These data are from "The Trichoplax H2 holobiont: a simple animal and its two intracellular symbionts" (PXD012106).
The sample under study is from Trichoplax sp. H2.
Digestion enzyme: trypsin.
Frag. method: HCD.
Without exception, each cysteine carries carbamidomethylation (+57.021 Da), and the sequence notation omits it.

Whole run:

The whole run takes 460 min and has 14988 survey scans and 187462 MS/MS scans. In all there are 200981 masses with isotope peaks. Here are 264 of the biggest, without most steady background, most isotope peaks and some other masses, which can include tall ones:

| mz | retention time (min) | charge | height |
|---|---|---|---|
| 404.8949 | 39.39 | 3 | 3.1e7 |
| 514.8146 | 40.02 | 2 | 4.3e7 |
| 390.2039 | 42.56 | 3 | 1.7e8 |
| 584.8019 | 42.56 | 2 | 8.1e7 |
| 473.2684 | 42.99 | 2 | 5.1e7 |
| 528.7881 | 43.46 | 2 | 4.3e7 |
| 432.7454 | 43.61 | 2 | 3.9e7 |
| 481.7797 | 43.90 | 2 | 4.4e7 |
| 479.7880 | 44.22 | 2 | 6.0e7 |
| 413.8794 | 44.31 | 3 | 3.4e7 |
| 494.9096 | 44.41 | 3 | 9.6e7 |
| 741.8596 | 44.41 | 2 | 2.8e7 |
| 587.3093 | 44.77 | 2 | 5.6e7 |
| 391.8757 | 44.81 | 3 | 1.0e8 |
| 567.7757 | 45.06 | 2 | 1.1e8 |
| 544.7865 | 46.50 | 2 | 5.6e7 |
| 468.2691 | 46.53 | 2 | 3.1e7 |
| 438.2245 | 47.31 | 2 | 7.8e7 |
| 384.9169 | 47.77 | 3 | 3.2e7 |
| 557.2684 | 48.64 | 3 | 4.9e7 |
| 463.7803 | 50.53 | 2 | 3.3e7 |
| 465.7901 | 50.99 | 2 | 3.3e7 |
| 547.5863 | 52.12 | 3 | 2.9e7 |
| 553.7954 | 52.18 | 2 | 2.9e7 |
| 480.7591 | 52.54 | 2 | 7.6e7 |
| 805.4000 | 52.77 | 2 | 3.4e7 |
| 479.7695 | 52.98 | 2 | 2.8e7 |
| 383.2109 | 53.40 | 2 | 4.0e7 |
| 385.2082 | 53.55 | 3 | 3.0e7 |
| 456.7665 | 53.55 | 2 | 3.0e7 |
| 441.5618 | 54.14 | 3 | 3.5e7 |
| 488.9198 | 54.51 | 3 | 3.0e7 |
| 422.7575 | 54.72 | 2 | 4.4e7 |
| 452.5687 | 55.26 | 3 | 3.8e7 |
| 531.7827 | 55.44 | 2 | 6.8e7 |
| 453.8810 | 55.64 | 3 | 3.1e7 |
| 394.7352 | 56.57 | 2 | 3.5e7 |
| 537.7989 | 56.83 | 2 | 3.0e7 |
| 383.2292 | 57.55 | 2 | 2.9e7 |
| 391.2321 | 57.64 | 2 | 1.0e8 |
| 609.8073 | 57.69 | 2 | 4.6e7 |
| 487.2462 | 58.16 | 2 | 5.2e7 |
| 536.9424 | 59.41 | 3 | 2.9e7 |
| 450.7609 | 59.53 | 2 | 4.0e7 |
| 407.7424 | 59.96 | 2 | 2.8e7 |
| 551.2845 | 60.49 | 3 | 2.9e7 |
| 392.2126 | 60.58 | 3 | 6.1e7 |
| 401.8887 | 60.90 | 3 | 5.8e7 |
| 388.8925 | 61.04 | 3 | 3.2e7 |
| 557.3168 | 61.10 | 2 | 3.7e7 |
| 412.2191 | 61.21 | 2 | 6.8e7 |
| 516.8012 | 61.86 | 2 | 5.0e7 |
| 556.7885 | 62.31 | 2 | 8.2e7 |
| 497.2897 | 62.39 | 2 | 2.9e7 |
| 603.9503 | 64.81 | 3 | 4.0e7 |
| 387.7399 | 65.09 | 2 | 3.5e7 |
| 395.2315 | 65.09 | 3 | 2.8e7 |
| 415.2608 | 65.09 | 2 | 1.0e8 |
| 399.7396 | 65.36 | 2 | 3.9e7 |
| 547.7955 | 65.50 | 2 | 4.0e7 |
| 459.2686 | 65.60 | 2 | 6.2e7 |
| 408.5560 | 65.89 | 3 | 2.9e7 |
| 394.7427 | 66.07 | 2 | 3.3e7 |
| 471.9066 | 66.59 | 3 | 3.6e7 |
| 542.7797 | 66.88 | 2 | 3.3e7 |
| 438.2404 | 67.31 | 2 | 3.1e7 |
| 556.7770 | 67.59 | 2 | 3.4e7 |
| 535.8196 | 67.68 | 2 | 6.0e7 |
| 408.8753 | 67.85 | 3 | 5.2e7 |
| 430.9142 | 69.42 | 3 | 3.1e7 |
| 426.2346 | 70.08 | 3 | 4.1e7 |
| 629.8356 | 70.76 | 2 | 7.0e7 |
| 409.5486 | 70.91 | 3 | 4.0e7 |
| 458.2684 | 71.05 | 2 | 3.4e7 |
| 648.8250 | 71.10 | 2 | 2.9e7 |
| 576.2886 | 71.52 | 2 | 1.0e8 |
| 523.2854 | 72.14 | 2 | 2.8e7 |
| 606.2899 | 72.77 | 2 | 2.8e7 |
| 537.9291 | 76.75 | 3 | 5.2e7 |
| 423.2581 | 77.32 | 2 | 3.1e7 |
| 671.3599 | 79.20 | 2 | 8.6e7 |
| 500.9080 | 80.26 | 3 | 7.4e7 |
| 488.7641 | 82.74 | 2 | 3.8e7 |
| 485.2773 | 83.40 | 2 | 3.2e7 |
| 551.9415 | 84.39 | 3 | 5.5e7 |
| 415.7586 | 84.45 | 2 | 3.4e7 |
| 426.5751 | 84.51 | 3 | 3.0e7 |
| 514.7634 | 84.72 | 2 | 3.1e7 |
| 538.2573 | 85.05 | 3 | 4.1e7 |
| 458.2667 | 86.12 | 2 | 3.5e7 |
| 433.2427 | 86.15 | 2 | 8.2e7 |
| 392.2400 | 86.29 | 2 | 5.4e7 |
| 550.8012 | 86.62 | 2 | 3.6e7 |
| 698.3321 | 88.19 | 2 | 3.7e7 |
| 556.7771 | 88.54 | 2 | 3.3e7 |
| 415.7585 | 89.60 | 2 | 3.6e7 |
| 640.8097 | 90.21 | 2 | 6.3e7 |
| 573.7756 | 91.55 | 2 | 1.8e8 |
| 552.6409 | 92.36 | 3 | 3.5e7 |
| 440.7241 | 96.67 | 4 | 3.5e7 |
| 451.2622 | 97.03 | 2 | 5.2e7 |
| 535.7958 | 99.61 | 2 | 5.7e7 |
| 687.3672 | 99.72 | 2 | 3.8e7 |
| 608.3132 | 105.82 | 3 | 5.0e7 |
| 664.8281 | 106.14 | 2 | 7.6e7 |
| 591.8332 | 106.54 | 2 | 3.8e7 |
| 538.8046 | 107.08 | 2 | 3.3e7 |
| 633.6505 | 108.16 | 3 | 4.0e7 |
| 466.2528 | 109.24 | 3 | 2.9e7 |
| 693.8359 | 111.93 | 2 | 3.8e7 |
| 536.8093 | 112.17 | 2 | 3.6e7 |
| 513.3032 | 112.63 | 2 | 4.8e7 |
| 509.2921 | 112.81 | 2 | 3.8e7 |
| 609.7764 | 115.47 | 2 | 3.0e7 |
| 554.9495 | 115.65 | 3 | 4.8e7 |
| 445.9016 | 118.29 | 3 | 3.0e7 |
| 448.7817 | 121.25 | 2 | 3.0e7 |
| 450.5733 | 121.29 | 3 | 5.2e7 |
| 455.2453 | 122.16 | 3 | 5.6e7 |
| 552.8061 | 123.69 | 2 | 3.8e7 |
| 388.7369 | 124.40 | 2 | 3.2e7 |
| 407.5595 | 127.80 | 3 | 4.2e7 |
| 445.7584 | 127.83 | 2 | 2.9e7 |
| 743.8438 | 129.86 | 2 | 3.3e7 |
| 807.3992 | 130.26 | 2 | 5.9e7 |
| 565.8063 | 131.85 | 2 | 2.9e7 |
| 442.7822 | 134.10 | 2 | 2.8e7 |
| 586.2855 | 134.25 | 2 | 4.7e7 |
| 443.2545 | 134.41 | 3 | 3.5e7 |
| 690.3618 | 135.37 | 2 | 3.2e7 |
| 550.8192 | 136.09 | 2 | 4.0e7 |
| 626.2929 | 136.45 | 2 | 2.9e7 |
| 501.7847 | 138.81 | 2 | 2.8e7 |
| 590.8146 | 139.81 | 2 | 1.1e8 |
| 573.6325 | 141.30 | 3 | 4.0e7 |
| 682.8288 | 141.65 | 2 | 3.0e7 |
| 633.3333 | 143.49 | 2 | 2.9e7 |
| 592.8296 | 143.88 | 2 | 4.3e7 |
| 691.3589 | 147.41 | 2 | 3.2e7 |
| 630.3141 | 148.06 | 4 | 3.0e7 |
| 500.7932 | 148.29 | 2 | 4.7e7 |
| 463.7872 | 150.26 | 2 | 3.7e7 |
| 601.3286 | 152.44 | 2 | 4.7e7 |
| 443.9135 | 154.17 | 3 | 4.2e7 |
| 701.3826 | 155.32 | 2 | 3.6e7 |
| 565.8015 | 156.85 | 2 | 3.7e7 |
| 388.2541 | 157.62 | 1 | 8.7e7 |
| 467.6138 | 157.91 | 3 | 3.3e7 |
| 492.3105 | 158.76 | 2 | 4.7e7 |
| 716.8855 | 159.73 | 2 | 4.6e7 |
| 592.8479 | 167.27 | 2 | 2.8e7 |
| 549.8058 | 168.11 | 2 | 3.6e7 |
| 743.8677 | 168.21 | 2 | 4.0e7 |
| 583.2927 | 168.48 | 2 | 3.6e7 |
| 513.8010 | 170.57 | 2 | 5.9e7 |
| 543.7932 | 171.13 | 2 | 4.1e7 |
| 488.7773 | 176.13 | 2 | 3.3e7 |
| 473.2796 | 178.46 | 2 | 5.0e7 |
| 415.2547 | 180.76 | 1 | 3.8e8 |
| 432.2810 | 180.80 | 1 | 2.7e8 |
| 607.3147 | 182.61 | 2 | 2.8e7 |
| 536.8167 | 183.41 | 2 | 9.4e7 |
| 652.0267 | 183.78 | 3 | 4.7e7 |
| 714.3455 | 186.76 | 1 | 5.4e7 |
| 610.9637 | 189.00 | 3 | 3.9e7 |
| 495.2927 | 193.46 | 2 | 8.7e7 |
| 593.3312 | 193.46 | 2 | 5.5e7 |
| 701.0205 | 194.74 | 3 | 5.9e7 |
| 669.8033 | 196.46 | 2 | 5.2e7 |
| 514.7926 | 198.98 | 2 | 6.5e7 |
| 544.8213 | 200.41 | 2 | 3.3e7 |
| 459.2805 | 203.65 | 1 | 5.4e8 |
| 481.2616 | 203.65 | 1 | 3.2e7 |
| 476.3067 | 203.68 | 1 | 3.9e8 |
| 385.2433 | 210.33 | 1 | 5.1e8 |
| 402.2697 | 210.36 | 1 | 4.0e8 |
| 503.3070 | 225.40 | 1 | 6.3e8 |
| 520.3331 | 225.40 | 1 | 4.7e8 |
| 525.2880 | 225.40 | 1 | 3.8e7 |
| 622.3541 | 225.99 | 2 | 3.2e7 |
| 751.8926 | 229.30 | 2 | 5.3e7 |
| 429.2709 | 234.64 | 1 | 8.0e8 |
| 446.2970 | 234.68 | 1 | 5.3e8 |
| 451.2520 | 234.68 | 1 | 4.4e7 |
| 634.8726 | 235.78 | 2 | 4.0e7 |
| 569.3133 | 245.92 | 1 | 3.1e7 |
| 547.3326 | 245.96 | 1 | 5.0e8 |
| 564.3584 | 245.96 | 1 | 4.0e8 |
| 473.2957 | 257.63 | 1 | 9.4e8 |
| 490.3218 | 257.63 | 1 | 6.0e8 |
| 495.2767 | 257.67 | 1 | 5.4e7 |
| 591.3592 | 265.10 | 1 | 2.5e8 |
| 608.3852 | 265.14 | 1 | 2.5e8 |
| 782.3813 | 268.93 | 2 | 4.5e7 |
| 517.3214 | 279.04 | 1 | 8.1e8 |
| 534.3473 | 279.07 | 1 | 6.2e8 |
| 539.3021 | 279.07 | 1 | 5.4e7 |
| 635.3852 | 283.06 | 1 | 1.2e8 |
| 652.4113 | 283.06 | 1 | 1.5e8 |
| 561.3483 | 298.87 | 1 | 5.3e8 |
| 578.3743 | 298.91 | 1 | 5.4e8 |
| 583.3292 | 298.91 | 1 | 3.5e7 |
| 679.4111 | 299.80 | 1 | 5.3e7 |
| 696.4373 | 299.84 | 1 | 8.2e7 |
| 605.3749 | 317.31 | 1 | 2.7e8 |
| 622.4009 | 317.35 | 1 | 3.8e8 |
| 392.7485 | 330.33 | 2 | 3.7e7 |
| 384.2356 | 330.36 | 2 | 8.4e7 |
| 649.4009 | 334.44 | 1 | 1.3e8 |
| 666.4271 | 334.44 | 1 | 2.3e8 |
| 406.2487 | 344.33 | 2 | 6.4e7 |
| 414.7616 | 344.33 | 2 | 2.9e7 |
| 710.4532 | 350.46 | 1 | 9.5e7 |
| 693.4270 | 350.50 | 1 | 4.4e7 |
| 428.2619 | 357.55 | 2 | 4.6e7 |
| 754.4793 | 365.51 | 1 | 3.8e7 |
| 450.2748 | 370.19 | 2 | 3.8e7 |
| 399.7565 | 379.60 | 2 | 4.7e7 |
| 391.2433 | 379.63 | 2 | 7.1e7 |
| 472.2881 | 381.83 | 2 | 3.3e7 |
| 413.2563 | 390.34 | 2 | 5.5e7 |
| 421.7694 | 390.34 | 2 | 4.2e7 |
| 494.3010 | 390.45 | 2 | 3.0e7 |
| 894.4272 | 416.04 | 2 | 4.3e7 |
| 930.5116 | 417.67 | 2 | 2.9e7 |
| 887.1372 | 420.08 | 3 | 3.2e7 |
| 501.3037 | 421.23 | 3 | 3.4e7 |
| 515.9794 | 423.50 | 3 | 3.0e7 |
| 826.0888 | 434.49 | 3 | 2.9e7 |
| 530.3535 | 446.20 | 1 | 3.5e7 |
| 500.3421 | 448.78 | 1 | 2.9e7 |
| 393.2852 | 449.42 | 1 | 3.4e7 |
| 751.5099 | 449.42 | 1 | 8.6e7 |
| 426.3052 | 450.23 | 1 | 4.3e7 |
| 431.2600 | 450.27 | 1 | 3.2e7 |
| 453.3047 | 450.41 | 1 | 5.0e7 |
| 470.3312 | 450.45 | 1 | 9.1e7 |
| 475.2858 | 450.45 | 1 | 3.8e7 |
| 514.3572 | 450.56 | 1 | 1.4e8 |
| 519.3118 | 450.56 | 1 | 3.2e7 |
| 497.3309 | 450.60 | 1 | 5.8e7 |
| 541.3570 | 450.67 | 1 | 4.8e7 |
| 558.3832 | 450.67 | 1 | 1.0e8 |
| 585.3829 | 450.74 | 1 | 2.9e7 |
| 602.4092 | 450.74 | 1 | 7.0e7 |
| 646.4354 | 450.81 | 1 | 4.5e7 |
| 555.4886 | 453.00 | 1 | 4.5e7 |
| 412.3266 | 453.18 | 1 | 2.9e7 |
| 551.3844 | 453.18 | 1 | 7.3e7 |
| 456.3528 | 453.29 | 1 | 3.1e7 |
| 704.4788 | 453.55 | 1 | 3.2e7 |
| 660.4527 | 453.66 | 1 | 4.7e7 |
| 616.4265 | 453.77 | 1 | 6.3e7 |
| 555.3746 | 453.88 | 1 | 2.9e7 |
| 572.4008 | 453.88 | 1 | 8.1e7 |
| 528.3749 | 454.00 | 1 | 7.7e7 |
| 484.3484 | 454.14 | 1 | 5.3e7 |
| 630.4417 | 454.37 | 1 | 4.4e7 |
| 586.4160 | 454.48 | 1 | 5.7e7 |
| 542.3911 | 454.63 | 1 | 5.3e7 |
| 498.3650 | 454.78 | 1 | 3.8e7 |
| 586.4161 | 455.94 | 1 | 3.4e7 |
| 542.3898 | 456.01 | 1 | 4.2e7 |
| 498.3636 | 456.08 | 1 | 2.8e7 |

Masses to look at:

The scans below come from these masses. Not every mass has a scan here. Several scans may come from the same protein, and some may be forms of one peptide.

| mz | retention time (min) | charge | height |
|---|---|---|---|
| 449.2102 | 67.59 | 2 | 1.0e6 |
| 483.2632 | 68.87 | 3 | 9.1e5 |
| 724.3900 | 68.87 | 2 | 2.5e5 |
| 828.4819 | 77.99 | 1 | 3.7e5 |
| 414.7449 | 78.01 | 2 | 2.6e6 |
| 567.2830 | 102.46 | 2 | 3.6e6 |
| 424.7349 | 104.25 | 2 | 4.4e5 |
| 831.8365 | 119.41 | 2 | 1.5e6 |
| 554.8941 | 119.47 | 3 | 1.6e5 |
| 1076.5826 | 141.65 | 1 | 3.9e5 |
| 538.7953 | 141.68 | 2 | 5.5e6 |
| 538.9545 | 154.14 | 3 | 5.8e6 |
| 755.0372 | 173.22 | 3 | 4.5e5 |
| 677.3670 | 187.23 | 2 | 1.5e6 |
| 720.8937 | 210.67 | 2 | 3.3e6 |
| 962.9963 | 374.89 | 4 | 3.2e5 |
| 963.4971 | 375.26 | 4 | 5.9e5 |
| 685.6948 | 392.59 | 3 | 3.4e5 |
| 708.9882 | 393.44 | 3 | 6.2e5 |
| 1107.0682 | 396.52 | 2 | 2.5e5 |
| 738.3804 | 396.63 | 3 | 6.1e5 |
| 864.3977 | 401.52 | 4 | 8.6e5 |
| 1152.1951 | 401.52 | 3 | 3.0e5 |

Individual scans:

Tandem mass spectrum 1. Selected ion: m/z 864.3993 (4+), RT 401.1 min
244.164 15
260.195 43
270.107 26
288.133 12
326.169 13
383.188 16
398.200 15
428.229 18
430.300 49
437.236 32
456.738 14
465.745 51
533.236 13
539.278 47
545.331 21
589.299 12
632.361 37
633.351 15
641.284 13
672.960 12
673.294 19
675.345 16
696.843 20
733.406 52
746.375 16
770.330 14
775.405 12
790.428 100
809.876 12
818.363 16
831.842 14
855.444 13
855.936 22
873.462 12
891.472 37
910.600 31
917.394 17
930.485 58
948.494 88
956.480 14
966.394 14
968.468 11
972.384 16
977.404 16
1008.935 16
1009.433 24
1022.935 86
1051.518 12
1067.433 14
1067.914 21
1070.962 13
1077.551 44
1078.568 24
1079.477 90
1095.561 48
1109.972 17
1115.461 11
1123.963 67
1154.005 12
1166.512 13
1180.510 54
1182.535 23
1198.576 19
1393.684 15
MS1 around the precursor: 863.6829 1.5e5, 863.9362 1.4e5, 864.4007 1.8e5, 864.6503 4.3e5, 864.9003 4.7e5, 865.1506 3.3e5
Fragment ions: 260.20 y2 | 270.11 int. DPG | 383.19 int. PDGL | 398.20 int. PGDK | 430.30 y4 | 437.24 y9-H2O²⁺ | 465.75 y10-H2O²⁺ | 539.28 y11-H2O²⁺ | 545.33 y5 | 632.36 y6 | 641.28 int. PGDKQD | 733.41 y7 | 790.43 y8 | 855.44 y17-H2O²⁺ | 855.94 y17-NH3²⁺ | 873.46 y9-H2O | 891.47 y9 | 930.49 y10-H2O | 948.49 y10 | 972.38 b9 | 1077.55 y11-H2O | 1095.56 y11 | 1123.96 b20²⁺ | 1180.51 b21²⁺
Best candidate: SDPGDKQDEFTCAEFHPDGLIFGTGTSDGIIK, 90%

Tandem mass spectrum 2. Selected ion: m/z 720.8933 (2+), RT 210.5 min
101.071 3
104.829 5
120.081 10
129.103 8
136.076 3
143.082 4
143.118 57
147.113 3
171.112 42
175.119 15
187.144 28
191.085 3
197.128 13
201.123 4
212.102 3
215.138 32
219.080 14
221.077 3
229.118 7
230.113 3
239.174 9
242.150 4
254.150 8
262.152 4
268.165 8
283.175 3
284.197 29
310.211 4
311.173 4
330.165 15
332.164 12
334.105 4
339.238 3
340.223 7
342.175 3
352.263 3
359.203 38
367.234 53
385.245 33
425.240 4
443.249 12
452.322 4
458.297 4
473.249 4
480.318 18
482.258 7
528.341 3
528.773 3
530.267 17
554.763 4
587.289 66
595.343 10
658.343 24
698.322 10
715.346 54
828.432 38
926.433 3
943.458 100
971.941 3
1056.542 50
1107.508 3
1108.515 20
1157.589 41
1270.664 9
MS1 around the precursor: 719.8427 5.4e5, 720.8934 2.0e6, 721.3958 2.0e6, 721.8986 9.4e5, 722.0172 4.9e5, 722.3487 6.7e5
Fragment ions: 101.07 immonium Q | 143.12 a2 | 171.11 b2 | 175.12 y1 | 187.14 int. LT-CO | 197.13 int. LT-H2O | 201.12 int. ID-CO | 212.10 int. NP | 215.14 int. LT | 229.12 int. ID | 242.15 int. LQ | 262.15 y2 | 284.20 b3 | 330.17 int. TID | 342.18 y3-NH3 | 359.20 y3 | 367.23 b4-H2O | 385.25 b4 | 443.25 int. LTID | 473.25 y4 | 480.32 b5-H2O | 528.77 y10²⁺ | 530.27 y5 | 587.29 y6 | 595.34 b6-H2O | 698.32 y7-NH3 | 715.35 y7 | 828.43 y8 | 926.43 y9-NH3 | 943.46 y9 | 1056.54 y10 | 1157.59 y11 | 1270.66 y12
Best candidate: GILTIDLQGGNPSR, 99%

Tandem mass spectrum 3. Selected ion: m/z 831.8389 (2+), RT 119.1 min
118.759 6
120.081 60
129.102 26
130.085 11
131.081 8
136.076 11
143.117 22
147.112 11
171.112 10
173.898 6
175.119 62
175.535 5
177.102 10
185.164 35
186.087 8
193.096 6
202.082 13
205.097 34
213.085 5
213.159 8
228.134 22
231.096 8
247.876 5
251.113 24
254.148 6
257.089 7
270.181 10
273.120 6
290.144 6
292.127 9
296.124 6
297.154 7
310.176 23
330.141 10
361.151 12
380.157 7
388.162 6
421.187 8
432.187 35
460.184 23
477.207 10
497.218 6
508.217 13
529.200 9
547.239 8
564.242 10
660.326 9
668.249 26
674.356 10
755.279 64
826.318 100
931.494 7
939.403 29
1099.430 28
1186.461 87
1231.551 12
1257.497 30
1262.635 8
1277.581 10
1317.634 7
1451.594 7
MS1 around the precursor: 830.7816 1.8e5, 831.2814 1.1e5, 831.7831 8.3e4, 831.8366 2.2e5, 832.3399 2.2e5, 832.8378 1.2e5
Fragment ions: 120.08 immonium F | 175.12 y1 | 177.10 a2 | 186.09 int. NA | 202.08 int. SN | 205.10 b2 | 273.12 y2-NH3 | 290.14 y2 | 292.13 b3 | 330.14 int. GSNA | 361.15 int. SCI | 388.16 b4-H2O | 421.19 y3 | 432.19 int. ASCI | 460.18 b5-NH3 | 477.21 b5 | 508.22 y4 | 564.24 b6 | 668.25 y5 | 755.28 y6 | 826.32 y7 | 939.40 y8 | 1099.43 y9 | 1186.46 y10 | 1257.50 y11
Best candidate: FGSNASCIASCSMDR, 99%

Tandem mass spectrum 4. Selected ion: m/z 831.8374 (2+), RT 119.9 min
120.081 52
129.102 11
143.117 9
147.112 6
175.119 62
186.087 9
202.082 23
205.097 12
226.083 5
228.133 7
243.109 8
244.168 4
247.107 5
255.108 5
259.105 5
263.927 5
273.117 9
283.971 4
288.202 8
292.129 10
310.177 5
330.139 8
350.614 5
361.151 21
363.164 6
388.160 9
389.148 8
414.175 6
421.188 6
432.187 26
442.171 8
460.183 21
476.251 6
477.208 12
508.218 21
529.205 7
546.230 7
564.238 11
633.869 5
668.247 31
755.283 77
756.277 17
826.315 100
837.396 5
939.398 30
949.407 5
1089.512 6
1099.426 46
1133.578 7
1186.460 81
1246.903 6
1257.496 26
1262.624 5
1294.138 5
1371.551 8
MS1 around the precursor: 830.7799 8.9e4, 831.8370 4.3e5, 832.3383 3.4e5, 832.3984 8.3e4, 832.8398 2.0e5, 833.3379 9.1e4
The same precursor as scan 3. Shared peaks include that scan's y4, y5, y6, y7, y8, y9, y10 and y11.
Fragment ions: 120.08 immonium F | 175.12 y1 | 186.09 int. NA | 202.08 int. SN | 205.10 b2 | 259.11 int. GSN | 273.12 y2-NH3 | 292.13 b3 | 330.14 int. GSNA | 361.15 int. SCI | 388.16 b4-H2O | 389.15 b4-NH3 | 421.19 y3 | 432.19 int. ASCI | 460.18 b5-NH3 | 477.21 b5 | 508.22 y4 | 546.23 b6-H2O | 564.24 b6 | 668.25 y5 | 755.28 y6 | 826.32 y7 | 939.40 y8 | 1099.43 y9 | 1186.46 y10 | 1257.50 y11 | 1371.55 y12
Best candidate: FGSNASCIASCSMDR, 99%

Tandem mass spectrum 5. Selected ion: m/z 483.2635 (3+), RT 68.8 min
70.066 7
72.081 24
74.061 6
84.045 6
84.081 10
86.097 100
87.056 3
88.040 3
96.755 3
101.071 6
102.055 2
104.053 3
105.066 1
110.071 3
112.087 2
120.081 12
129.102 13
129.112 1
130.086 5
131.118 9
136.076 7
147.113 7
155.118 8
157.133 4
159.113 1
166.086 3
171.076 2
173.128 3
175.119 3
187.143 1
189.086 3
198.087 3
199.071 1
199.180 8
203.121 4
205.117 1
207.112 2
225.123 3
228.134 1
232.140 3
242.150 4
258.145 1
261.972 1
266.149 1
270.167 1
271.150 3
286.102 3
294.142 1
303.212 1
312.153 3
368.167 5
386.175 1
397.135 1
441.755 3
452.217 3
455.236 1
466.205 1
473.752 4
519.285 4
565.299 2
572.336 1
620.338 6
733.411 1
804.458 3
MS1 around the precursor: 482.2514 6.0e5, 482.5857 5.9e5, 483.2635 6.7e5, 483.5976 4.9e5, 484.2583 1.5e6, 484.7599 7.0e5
Fragment ions: 72.08 immonium V | 74.06 y1²⁺ | 84.05 immonium E-H2O | 84.08 immonium K-NH3 | 86.10 immonium L/I | 88.04 immonium D | 101.07 immonium Q | 102.06 immonium E | 112.09 immonium R-NH3 | 129.10 y1-H2O | 129.11 immonium R | 130.09 y1-NH3 | 147.11 y1 | 171.08 int. TS-H2O | 189.09 int. TS | 225.12 b2-NH3 | 242.15 b2 | 258.15 int. SVA | 303.21 y2 | 519.29 y4 | 620.34 y5 | 733.41 y6 | 804.46 y7
Best candidate: LQDTSVALTSERK, 99%

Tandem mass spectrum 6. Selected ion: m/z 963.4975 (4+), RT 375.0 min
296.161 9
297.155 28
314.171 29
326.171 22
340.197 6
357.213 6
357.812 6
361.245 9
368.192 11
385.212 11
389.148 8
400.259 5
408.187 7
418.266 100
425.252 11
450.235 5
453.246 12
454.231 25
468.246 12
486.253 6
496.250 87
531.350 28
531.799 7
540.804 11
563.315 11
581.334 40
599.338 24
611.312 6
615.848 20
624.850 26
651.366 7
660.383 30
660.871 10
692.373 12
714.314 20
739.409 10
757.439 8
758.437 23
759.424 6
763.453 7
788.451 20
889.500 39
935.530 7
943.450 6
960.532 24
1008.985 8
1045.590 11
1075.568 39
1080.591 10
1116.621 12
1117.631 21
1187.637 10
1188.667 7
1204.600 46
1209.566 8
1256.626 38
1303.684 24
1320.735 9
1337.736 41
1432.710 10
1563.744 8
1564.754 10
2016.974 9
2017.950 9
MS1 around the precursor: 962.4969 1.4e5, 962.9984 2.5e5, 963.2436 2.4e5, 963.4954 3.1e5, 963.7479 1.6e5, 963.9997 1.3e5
Fragment ions: 296.16 b3-H2O | 297.16 int. PQA | 314.17 b3 | 326.17 int. PVE | 357.21 a4 | 361.25 y3 | 368.19 int. PAAGA | 385.21 b4 | 389.15 int. EQM | 400.26 y4-H2O | 418.27 y4 | 425.25 int. KPQA | 453.25 int. PQAGV | 454.23 int. QPVE | 468.25 b5-H2O | 486.25 b5 | 496.25 int. PAAGAQ | 531.35 y5 | 531.80 b11-H2O²⁺ | 540.80 b11²⁺ | 581.33 b6-H2O | 599.34 b6 | 624.85 b13-H2O²⁺ | 660.38 y6 | 660.87 b14-NH3²⁺ | 714.31 int. PVEQME | 788.45 y7 | 889.50 y8 | 935.53 b9-NH3 | 960.53 y9 | 1008.99 y18²⁺ | 1075.57 y10 | 1080.59 b11 | 1204.60 y11 | 1256.63 y24²⁺ | 1303.68 y12 | 1320.74 b14-NH3 | 1337.74 b14 | 1432.71 y13 | 1563.74 y14 | 1564.75 y14 isotope | 2016.97 y18
Best candidate: EALATLKPQAGVSAPAAGAQPVEQMEVEDATQEIGLTK as its M+2 isotope, 98%

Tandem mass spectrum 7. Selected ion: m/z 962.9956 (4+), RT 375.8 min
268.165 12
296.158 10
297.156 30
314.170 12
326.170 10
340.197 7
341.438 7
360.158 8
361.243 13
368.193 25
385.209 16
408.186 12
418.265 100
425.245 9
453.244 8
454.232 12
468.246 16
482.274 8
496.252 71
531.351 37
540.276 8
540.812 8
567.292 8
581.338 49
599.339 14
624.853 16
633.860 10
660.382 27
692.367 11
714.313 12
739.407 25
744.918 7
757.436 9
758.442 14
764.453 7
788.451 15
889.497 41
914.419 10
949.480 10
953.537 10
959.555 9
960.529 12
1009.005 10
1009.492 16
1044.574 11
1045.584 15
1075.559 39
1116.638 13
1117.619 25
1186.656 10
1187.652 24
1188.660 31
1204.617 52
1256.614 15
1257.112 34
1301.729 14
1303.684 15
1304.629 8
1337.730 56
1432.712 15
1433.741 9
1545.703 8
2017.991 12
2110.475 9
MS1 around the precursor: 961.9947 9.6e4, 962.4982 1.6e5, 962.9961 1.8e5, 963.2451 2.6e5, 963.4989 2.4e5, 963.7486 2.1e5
Fragment ions: 296.16 b3-H2O | 297.16 int. PQA | 314.17 b3 | 326.17 int. PVE | 360.16 int. MEV | 361.24 y3 | 368.19 int. PAAGA | 385.21 b4 | 418.27 y4 | 453.24 int. PQAGV | 454.23 int. QPVE | 468.25 b5-H2O | 496.25 int. PAAGAQ | 531.35 y5 | 540.28 int. PQAGVS | 540.81 b11²⁺ | 581.34 b6-H2O | 599.34 b6 | 624.85 b13-H2O²⁺ | 633.86 b13²⁺ | 660.38 y6 | 714.31 int. PVEQME | 744.92 b16-NH3²⁺ | 788.45 y7 | 889.50 y8 | 960.53 y9 | 1009.01 y18²⁺ | 1075.56 y10 | 1204.62 y11 | 1256.61 y24²⁺ | 1257.11 y24²⁺ isotope | 1303.68 y12 | 1337.73 b14 | 1432.71 y13
Best candidate: EALATLKPQAGVSAPAAGAQPVEQMEVEDATQEIGLTK, 90%

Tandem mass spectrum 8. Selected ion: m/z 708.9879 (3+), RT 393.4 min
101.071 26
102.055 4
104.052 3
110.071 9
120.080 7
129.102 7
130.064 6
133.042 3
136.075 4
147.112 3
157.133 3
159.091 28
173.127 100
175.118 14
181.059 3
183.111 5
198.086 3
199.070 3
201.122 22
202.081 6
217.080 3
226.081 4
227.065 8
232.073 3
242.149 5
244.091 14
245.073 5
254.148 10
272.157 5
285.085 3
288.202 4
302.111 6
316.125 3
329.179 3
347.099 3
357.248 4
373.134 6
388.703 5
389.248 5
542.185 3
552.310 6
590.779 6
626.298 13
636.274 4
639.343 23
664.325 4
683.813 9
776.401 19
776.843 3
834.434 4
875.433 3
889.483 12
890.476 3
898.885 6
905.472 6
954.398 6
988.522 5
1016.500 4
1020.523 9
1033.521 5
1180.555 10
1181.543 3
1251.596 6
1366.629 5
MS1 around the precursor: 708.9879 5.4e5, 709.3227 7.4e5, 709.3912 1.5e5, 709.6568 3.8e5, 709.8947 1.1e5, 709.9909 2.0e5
Fragment ions: 101.07 immonium Q | 102.06 immonium E | 104.05 immonium M | 110.07 immonium H | 133.04 immonium C(cam) | 136.08 immonium Y | 159.09 immonium W | 173.13 a2 | 175.12 y1 | 183.11 b2-H2O | 201.12 b2 | 217.08 int. DE-CO | 227.07 int. DE-H2O | 232.07 int. AC | 242.15 int. LQ | 244.09 int. QD | 245.07 int. DE | 288.20 y2 | 302.11 int. WD | 316.13 int. EW | 329.18 b3 | 347.10 int. DAC | 373.13 int. QDE | 388.70 y6²⁺ | 389.25 y3 | 552.31 y4 | 590.78 y9²⁺ | 626.30 y10²⁺ | 639.34 y5 | 683.81 y11²⁺ | 776.40 y6 | 776.84 y12²⁺ | 889.48 y7 | 898.89 y14²⁺ | 954.40 y15-NH3²⁺ | 1020.52 y8 | 1180.56 y9 | 1251.60 y10
Best candidate: SLQDEWDACMLHSYTLR, 99%
Likely also present: ISAIQAAVGDLMTK/2 at m/z 709.39, with 147.11 y1 | 272.16 b3 | 664.33 y6 | 834.43 y8 | 905.47 y9

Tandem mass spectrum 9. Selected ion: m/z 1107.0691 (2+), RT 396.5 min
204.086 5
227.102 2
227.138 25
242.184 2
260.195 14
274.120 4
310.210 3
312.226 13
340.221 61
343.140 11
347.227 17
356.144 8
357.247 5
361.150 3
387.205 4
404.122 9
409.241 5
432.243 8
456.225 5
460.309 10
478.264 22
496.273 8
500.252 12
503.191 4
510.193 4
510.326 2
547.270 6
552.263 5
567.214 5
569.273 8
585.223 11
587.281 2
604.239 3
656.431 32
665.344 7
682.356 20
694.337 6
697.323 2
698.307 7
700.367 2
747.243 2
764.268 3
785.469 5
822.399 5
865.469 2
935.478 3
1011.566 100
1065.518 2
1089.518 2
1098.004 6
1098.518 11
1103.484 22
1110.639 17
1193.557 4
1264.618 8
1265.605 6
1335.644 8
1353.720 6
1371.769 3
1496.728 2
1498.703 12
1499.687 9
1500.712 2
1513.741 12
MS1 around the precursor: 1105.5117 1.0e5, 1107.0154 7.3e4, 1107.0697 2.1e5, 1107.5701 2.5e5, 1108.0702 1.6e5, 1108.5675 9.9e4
Fragment ions: 227.10 int. PE | 227.14 b2 | 242.18 y2-H2O | 260.20 y2 | 274.12 int. IC | 310.21 int. PVL | 312.23 a3 | 340.22 b3 | 343.14 int. ICS-H2O | 347.23 y3 | 356.14 int. PEE | 361.15 int. ICS | 387.21 int. LIC | 404.12 int. CNE | 460.31 y4 | 500.25 b4 | 503.19 int. CNEV | 510.33 int. PVLSL | 552.26 int. PEEPV | 569.27 b5-H2O | 587.28 b5 | 656.43 y6 | 665.34 int. PEEPVL | 682.36 b6-H2O | 700.37 b6 | 785.47 y7 | 1011.57 y9 | 1103.48 b9 | 1110.64 y10 | 1353.72 y12 | 1496.73 y13-NH3 | 1513.74 y13
Best candidate: [Acetyl]-ALICSICNEVPEEPVLSLK, 90%

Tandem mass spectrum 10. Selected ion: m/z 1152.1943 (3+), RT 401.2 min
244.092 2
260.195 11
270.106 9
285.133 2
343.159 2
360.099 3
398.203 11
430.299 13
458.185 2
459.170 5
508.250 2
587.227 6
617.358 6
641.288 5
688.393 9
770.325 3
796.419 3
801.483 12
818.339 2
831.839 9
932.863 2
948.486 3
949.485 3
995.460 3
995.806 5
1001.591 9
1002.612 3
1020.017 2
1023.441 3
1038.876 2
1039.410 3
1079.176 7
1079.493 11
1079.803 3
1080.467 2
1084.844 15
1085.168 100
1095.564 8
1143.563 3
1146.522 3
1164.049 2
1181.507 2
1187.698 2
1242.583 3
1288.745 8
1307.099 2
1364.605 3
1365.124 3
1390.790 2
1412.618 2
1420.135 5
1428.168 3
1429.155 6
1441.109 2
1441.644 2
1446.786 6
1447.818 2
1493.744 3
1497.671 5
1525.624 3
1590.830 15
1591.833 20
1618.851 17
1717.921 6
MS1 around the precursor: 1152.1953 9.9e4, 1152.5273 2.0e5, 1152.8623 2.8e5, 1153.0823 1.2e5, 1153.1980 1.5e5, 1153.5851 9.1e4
Same neutral mass as scan 1, at another charge and at about the same time. Shared peaks include that scan's y2, y4, y10 and y11.
Fragment ions: 260.20 y2 | 430.30 y4 | 932.86 b16²⁺ | 948.49 y10 | 949.49 y10 isotope | 1084.84 y30³⁺ | 1095.56 y11 | 1146.52 prec-NH3³⁺ | 1428.17 y26²⁺ | 1590.83 y16 | 1591.83 y16 isotope
Best candidate: SDPGDKQDEFTCAEFHPDGLIFGTGTSDGIIK, 60% or another sequence or form, 40%

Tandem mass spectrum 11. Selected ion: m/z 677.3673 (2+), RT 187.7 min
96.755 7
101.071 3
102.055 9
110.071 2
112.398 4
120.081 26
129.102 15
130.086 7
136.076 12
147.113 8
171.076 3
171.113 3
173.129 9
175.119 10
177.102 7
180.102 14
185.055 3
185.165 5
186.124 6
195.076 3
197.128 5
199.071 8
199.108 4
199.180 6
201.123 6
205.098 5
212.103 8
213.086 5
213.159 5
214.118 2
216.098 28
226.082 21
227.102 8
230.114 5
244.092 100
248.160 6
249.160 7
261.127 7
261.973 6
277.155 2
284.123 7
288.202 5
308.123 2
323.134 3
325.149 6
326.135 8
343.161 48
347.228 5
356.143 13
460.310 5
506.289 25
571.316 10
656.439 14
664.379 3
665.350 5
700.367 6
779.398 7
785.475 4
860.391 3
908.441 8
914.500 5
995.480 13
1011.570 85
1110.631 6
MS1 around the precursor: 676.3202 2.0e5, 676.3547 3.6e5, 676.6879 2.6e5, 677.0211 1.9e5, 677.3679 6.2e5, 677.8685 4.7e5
Compared with scan 9, the neutral mass is about 859.40 Da lighter. Recurring here: that scan's y3, y4, y6, y7, y9 and y10.
Fragment ions: 102.06 immonium E | 129.10 y1-H2O | 130.09 y1-NH3 | 147.11 y1 | 173.13 int. LS-CO | 185.17 int. VL-CO | 197.13 int. VP | 199.11 int. PE-CO | 201.12 int. LS | 213.16 int. VL | 216.10 a2 | 226.08 b2-H2O | 227.10 int. PE | 244.09 b2 | 325.15 b3-H2O | 326.14 b3-NH3 | 343.16 b3 | 347.23 y3 | 356.14 int. PEE | 460.31 y4 | 506.29 y9²⁺ | 656.44 y6 | 665.35 int. PEEPVL | 785.48 y7 | 1011.57 y9 | 1110.63 y10
Best candidate: NEVPEEPVLSLK, 99%

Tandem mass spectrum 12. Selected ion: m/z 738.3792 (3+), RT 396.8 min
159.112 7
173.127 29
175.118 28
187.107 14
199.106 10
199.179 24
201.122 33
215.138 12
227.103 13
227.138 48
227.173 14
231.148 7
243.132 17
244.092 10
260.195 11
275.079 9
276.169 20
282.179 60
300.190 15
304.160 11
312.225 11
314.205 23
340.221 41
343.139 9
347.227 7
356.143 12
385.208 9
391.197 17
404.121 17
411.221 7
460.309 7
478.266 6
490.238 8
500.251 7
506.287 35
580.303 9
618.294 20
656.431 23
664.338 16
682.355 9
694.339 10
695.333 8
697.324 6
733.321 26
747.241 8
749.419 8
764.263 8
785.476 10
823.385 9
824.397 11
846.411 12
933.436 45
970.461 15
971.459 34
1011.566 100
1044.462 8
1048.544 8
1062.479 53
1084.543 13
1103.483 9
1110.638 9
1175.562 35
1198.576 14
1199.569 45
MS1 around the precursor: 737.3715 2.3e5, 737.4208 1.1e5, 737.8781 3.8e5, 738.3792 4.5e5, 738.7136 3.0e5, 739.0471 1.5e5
The same neutral mass as scan 9, in a different charge state and at about the same time. Shared peaks include that scan's b9, y2, y3, y4, y6, y7, y9 and y10.
Fragment ions: 227.14 b2 | 260.20 y2 | 312.23 a3 | 314.21 int. LSL | 340.22 b3 | 347.23 y3 | 356.14 int. PEE | 404.12 int. CNE | 460.31 y4 | 500.25 b4 | 506.29 y9²⁺ | 656.43 y6 | 682.36 b6-H2O | 785.48 y7 | 1011.57 y9 | 1103.48 b9 | 1110.64 y10
Best candidate: [Acetyl]-ALICSICNEVPEEPVLSLK, 99%
Likely also present: VSILESLDQWER/2 at m/z 737.88, with 175.12 y1 | 187.11 b2 | 300.19 b3 | 304.16 y2 | 490.24 y3 | 618.29 y4 | 733.32 y5 | 846.41 y6 | 933.44 y7 | 1062.48 y8 | 1175.56 y9

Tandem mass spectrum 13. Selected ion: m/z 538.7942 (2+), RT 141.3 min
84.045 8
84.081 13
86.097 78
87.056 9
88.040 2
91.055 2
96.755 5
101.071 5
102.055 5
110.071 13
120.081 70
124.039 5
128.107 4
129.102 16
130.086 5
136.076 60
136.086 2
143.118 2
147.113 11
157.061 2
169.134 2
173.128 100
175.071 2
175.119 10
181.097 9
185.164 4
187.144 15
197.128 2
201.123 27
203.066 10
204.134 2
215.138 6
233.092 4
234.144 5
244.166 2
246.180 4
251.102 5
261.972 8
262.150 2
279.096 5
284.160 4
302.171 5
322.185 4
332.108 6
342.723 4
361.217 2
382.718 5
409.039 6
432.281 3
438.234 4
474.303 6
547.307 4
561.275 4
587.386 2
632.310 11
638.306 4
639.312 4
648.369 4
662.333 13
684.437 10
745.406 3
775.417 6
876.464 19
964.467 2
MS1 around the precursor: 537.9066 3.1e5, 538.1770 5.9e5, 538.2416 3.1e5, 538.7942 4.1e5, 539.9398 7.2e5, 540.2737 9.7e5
Fragment ions: 84.08 immonium K-NH3 | 86.10 immonium L/I | 88.04 immonium D | 129.10 y1-H2O | 130.09 y1-NH3 | 147.11 y1 | 173.13 a2 | 175.07 int. DS-CO | 187.14 int. IT-CO | 197.13 int. IT-H2O | 201.12 b2 | 203.07 int. DS | 215.14 int. IT | 246.18 y2 | 284.16 b3-H2O | 302.17 b3 | 432.28 y4 | 547.31 y5 | 662.33 y6 | 775.42 y7 | 876.46 y8
Best candidate: SITLDDSVVK, 99%

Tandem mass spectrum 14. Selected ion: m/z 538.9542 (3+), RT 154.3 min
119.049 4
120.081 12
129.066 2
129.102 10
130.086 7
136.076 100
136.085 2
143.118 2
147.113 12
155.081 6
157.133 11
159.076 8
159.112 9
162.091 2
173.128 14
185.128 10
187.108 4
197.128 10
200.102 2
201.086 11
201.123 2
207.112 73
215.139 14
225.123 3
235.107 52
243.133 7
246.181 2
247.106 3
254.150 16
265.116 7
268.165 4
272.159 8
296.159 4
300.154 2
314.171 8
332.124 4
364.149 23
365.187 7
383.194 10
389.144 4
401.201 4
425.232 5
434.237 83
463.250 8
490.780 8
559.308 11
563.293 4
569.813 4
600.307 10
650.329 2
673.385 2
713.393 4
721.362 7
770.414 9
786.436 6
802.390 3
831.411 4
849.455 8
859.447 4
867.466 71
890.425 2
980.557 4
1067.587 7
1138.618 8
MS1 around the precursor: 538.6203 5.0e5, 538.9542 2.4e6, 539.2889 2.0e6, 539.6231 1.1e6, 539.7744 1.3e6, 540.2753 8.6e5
Fragment ions: 129.10 y1-H2O | 130.09 y1-NH3 | 136.08 immonium Y | 147.11 y1 | 155.08 int. PG | 157.13 int. IA-CO | 159.08 int. AS | 185.13 int. IA | 201.09 int. AE | 201.12 y2-NH3 | 207.11 a2 | 215.14 int. EI-CO | 225.12 int. EI-H2O | 235.11 b2 | 243.13 int. EI | 254.15 int. IAS-H2O | 268.17 int. LPG | 272.16 int. IAS | 296.16 int. AEI-H2O | 314.17 int. AEI | 364.15 b3 | 401.20 int. EIAS | 425.23 y9-H2O²⁺ | 434.24 y9²⁺ | 463.25 y5 | 490.78 y10²⁺ | 563.29 int. PGLHSA | 569.81 y12²⁺ | 600.31 y6 | 713.39 y7 | 770.41 y8 | 849.46 y9-H2O | 867.47 y9 | 980.56 y10 | 1067.59 y11 | 1138.62 y12
Best candidate: YAEIASLPGLHSASAK, 99%

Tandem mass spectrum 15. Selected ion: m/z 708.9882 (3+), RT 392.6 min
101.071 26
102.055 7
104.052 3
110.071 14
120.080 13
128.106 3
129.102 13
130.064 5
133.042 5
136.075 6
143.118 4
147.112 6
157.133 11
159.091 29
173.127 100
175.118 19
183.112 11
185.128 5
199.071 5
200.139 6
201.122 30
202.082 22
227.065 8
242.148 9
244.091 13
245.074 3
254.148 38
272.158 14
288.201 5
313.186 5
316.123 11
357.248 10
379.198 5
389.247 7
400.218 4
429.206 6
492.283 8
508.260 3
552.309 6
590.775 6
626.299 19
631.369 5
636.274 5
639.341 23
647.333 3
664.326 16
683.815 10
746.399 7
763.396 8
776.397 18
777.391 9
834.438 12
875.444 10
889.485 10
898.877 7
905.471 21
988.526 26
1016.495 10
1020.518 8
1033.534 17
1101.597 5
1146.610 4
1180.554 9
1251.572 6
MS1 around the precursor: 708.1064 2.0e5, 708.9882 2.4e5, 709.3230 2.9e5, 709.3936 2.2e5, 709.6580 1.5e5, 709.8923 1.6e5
The same precursor as scan 8. Shared peaks include scan 8's y7, y8, y9, y9²⁺, y10, y10²⁺, y11²⁺ and y14²⁺.
Fragment ions: 101.07 immonium Q | 102.06 immonium E | 104.05 immonium M | 110.07 immonium H | 133.04 immonium C(cam) | 136.08 immonium Y | 159.09 immonium W | 173.13 a2 | 175.12 y1 | 183.11 b2-H2O | 201.12 b2 | 227.07 int. DE-H2O | 242.15 int. LQ | 244.09 int. QD | 245.07 int. DE | 288.20 y2 | 389.25 y3 | 552.31 y4 | 590.78 y9²⁺ | 626.30 y10²⁺ | 639.34 y5 | 683.82 y11²⁺ | 776.40 y6 | 889.49 y7 | 898.88 y14²⁺ | 1020.52 y8 | 1180.55 y9 | 1251.57 y10
Best candidate: SLQDEWDACMLHSYTLR, 99%
Likely also present: ISAIQAAVGDLMTK/2 at m/z 709.39, with 147.11 y1 | 272.16 b3 | 379.20 y3 | 492.28 y4 | 664.33 y6 | 763.40 y7 | 834.44 y8 | 905.47 y9 | 1146.61 y11

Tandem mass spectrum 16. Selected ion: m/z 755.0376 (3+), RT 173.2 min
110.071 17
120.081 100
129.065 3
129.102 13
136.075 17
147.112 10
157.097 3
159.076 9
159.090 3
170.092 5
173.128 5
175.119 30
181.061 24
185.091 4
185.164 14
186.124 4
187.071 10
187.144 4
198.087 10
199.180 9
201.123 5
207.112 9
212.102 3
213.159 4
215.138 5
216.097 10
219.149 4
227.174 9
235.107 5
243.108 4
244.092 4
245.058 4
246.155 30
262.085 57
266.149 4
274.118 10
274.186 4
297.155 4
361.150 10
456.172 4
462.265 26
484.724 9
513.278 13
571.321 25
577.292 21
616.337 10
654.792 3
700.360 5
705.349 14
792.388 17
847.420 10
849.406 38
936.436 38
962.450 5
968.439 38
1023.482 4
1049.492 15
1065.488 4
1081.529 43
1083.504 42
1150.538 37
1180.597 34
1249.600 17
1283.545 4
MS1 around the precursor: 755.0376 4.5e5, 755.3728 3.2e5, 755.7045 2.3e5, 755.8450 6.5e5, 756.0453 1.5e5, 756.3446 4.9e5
Fragment ions: 110.07 immonium H | 120.08 immonium F | 136.08 immonium Y | 173.13 int. TV-CO | 175.12 y1 | 185.16 a2 | 198.09 int. SQ-H2O | 201.12 int. TV | 207.11 int. FS-CO | 212.10 int. PN | 213.16 b2 | 216.10 int. SQ | 235.11 int. FS | 244.09 int. NE | 274.19 y2 | 456.17 int. PNED | 462.27 y4 | 484.72 b8²⁺ | 513.28 b4 | 577.29 y5 | 705.35 y6 | 792.39 y7 | 849.41 y8 | 936.44 y9 | 968.44 b8 | 1065.49 y10-H2O | 1081.53 b9 | 1083.50 y10 | 1180.60 b10
Best candidate: VIYHPNEDIVFSGSQDSTVR, 99%
Likely also present: NM[Oxidation]VTSDFEPLDAR/2 at m/z 755.85, with 246.16 y2 | 262.09 b2 | 361.15 b3 | 571.32 y5 | 700.36 y6 | 962.45 y8 | 1049.49 y9 | 1150.54 y10 | 1249.60 y11

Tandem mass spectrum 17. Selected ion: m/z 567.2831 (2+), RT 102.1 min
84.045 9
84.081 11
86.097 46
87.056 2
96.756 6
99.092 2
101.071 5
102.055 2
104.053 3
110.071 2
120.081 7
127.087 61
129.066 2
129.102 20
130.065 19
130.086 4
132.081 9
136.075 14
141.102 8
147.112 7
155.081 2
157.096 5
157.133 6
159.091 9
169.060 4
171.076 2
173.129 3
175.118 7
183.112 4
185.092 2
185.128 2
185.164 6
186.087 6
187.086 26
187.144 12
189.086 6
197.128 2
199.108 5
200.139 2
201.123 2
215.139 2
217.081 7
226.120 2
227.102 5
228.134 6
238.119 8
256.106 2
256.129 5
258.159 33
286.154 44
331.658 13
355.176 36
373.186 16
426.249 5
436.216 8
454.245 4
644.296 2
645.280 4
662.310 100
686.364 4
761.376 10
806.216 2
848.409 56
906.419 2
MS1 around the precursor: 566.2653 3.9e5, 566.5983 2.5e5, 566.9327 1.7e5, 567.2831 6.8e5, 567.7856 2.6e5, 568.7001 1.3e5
Fragment ions: 84.05 immonium E-H2O | 102.06 immonium E | 159.09 immonium W | 175.12 y1 | 189.09 int. ES-CO | 197.13 int. VP | 199.11 int. PE-CO | 217.08 int. ES | 227.10 int. PE | 258.16 a2 | 286.15 b2 | 331.66 y6²⁺ | 355.18 b3-H2O | 373.19 b3 | 436.22 y4 | 454.25 b4-H2O | 644.30 y6-H2O | 645.28 y6-NH3 | 662.31 y6 | 761.38 y7 | 848.41 y8
Best candidate: VWSVPESSSR, 99%

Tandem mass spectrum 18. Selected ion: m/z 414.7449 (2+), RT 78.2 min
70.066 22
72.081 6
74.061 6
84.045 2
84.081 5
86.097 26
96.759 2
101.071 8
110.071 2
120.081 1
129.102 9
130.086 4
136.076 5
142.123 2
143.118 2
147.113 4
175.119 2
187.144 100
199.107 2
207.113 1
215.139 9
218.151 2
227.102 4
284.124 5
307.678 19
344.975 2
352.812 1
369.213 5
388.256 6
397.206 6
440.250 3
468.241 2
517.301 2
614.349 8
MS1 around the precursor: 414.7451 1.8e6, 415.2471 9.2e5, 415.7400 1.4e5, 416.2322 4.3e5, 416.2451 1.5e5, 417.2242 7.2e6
Fragment ions: 70.07 immonium P | 74.06 a1 | 84.05 immonium E-H2O | 84.08 immonium K-NH3 | 86.10 immonium L/I | 129.10 y1-H2O | 130.09 y1-NH3 | 147.11 y1 | 187.14 a2 | 199.11 int. PE-CO | 215.14 b2 | 218.15 y2 | 227.10 int. PE | 284.12 int. PEG | 307.68 y6²⁺ | 388.26 y4 | 397.21 int. IPEG | 517.30 y5 | 614.35 y6
Best candidate: TIPEGLAK, 99%

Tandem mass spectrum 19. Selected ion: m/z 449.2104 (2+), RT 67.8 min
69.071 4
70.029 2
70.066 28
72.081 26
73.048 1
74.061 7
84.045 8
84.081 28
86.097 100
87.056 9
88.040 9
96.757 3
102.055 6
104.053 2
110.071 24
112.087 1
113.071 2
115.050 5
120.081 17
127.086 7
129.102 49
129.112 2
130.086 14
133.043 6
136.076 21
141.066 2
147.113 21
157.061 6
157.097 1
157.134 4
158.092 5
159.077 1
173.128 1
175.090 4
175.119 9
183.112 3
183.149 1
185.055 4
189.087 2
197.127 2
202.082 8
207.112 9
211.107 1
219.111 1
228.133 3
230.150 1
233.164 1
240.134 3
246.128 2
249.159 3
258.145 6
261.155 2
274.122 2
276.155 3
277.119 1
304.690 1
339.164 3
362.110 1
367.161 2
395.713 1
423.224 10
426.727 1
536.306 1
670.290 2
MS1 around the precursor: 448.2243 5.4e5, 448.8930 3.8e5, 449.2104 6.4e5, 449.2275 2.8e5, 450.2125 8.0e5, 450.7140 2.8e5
Fragment ions: 84.05 immonium E-H2O | 84.08 immonium K-NH3 | 86.10 immonium L/I | 87.06 immonium N | 102.06 immonium E | 120.08 immonium F | 129.10 y1-H2O | 130.09 y1-NH3 | 133.04 immonium C(cam) | 147.11 y1 | 185.06 b2-NH3 | 202.08 b2 | 258.15 y2-H2O | 276.16 y2 | 362.11 b3 | 423.22 y3 | 536.31 y4
Best candidate: SNCIFEK, 98%

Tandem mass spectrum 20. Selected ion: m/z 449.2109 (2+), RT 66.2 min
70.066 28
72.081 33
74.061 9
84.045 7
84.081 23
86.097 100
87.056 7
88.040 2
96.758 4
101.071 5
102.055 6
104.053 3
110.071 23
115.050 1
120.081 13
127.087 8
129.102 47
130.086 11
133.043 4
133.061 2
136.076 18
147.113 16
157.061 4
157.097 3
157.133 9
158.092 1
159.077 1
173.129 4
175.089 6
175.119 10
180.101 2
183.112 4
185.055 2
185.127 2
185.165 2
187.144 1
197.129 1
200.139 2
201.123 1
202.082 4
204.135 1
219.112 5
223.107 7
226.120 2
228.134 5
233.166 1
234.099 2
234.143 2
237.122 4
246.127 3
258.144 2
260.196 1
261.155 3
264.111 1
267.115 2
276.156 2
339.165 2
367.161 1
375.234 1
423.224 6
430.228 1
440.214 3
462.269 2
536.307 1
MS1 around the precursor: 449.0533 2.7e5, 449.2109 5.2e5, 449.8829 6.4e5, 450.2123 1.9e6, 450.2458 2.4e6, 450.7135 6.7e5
The same precursor as scan 19, but 2 min earlier. Shared peaks include scan 19's b2, y1, y2, y3 and y4.
Fragment ions: 84.05 immonium E-H2O | 84.08 immonium K-NH3 | 86.10 immonium L/I | 87.06 immonium N | 102.06 immonium E | 120.08 immonium F | 129.10 y1-H2O | 130.09 y1-NH3 | 133.04 immonium C(cam) | 147.11 y1 | 185.06 b2-NH3 | 202.08 b2 | 258.14 y2-H2O | 276.16 y2 | 423.22 y3 | 536.31 y4
Best candidate: SNCIFEK, 95%

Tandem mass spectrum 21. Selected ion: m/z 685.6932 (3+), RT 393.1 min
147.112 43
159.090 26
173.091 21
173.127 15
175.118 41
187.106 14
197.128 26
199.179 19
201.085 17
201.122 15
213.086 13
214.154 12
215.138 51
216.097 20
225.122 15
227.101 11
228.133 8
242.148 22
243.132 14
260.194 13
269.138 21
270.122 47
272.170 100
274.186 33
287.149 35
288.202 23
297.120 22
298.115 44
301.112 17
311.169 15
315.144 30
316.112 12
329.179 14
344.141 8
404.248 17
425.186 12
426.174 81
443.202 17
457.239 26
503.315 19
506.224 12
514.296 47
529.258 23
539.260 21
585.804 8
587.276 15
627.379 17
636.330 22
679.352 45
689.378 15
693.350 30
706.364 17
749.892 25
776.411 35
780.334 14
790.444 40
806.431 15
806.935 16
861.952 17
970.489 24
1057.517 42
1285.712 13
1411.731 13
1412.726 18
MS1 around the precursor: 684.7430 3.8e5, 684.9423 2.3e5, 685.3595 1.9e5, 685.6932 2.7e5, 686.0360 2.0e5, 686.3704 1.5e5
Fragment ions: 147.11 y1 | 159.09 immonium W | 173.13 int. LS-CO | 197.13 int. TL-H2O | 201.12 int. LS | 214.15 int. QL-CO | 215.14 int. TL | 216.10 int. NT | 228.13 int. LN | 242.15 int. QL | 287.15 a2 | 298.12 b2-NH3 | 311.17 int. LNT-H2O | 315.14 b2 | 329.18 int. LNT | 404.25 y4 | 425.19 b3-H2O | 426.17 b3-NH3 | 443.20 b3 | 457.24 y9²⁺ | 503.32 y5 | 529.26 y11²⁺ | 539.26 b4-NH3 | 585.80 y12²⁺ | 636.33 y13²⁺ | 679.35 prec-H2O³⁺ | 689.38 y7 | 693.35 y14²⁺ | 749.89 y15²⁺ | 776.41 y8 | 806.43 y16²⁺ | 806.94 y16²⁺ isotope | 861.95 y17-NH3²⁺ | 970.49 y10 | 1057.52 y11
Best candidate: QWQLLNTLSGHSADVTGVK as its M+1 isotope, 99%

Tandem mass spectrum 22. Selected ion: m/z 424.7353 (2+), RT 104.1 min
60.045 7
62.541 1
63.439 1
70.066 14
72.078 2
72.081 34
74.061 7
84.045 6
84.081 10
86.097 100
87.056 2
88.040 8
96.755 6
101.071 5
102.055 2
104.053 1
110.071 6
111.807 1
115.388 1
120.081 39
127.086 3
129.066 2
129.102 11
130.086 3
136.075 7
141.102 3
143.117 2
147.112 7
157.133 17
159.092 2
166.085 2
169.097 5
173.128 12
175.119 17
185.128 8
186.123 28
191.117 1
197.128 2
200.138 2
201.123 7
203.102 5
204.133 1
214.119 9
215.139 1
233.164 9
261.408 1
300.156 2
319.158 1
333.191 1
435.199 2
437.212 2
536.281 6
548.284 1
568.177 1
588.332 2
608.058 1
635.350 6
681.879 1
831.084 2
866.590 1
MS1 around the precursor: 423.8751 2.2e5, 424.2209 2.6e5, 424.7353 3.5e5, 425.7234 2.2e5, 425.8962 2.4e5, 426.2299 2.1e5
Fragment ions: 72.08 immonium V | 87.06 a1 | 88.04 immonium D | 120.08 immonium F | 175.12 y1 | 186.12 a2 | 214.12 b2 | 437.21 y3 | 536.28 y4 | 635.35 y5
Best candidate: NVVVFDR, 50% or another sequence or form, 50%

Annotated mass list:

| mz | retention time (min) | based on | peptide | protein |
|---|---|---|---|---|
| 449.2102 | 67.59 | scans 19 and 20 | SNCIFEK | Pre-mRNA-processing factor 19 (B3S516) |
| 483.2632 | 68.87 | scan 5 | LQDTSVALTSERK | Pre-mRNA-processing factor 19 (B3S516) |
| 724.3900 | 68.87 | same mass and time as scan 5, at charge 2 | LQDTSVALTSERK | Pre-mRNA-processing factor 19 (B3S516) |
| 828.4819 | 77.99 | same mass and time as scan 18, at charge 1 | TIPEGLAK | Pre-mRNA-processing factor 19 (B3S516) |
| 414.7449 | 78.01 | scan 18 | TIPEGLAK | Pre-mRNA-processing factor 19 (B3S516) |
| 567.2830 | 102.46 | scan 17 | VWSVPESSSR | Pre-mRNA-processing factor 19 (B3S516) |
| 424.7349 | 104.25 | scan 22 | NVVVFDR (uncertain) | Pre-mRNA-processing factor 19 (B3S516), if the peptide is right |
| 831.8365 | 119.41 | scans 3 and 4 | FGSNASCIASCSMDR | Pre-mRNA-processing factor 19 (B3S516) |
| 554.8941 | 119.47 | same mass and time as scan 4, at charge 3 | FGSNASCIASCSMDR | Pre-mRNA-processing factor 19 (B3S516) |
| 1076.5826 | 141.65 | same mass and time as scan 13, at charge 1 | SITLDDSVVK | Pre-mRNA-processing factor 19 (B3S516) |
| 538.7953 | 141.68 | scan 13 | SITLDDSVVK | Pre-mRNA-processing factor 19 (B3S516) |
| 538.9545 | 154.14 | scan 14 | YAEIASLPGLHSASAK | Pre-mRNA-processing factor 19 (B3S516) |
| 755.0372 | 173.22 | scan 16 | VIYHPNEDIVFSGSQDSTVR | Pre-mRNA-processing factor 19 (B3S516) |
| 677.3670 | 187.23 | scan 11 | NEVPEEPVLSLK | Pre-mRNA-processing factor 19 (B3S516) |
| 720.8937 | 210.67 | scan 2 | GILTIDLQGGNPSR | Pre-mRNA-processing factor 19 (B3S516) |
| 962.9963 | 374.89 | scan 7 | EALATLKPQAGVSAPAAGAQPVEQMEVEDATQEIGLTK | Pre-mRNA-processing factor 19 (B3S516) |
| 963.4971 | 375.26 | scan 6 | EALATLKPQAGVSAPAAGAQPVEQMEVEDATQEIGLTK as its M+2 isotope | Pre-mRNA-processing factor 19 (B3S516) |
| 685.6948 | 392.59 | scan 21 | QWQLLNTLSGHSADVTGVK as its M+1 isotope | Pre-mRNA-processing factor 19 (B3S516) |
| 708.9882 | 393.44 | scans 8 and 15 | SLQDEWDACMLHSYTLR | Pre-mRNA-processing factor 19 (B3S516) |
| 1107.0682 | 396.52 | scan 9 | [Acetyl]-ALICSICNEVPEEPVLSLK | Pre-mRNA-processing factor 19 (B3S516) |
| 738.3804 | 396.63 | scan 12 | [Acetyl]-ALICSICNEVPEEPVLSLK | Pre-mRNA-processing factor 19 (B3S516) |
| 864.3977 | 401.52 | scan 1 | SDPGDKQDEFTCAEFHPDGLIFGTGTSDGIIK | Pre-mRNA-processing factor 19 (B3S516) |
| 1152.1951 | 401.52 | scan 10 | SDPGDKQDEFTCAEFHPDGLIFGTGTSDGIIK (uncertain) | Pre-mRNA-processing factor 19 (B3S516), if the peptide is right |

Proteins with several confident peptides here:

- Scans 1, 2, 3, 4, 5, 6, 7, 8, 9, 11, 12, 13, 14, 15, 16, 17, 18, 19, 20 and 21: 15 peptides of Pre-mRNA-processing factor 19 (TRIADDRAFT_64168, B3S516, Trichoplax adhaerens). These scans cover residues 2-27, 77-93, 129-166, 172-184, 189-196, 203-232, 266-295, 340-371, 425-434 and 459-492 of its 499 residues. Scans 10 and 22 may belong here too.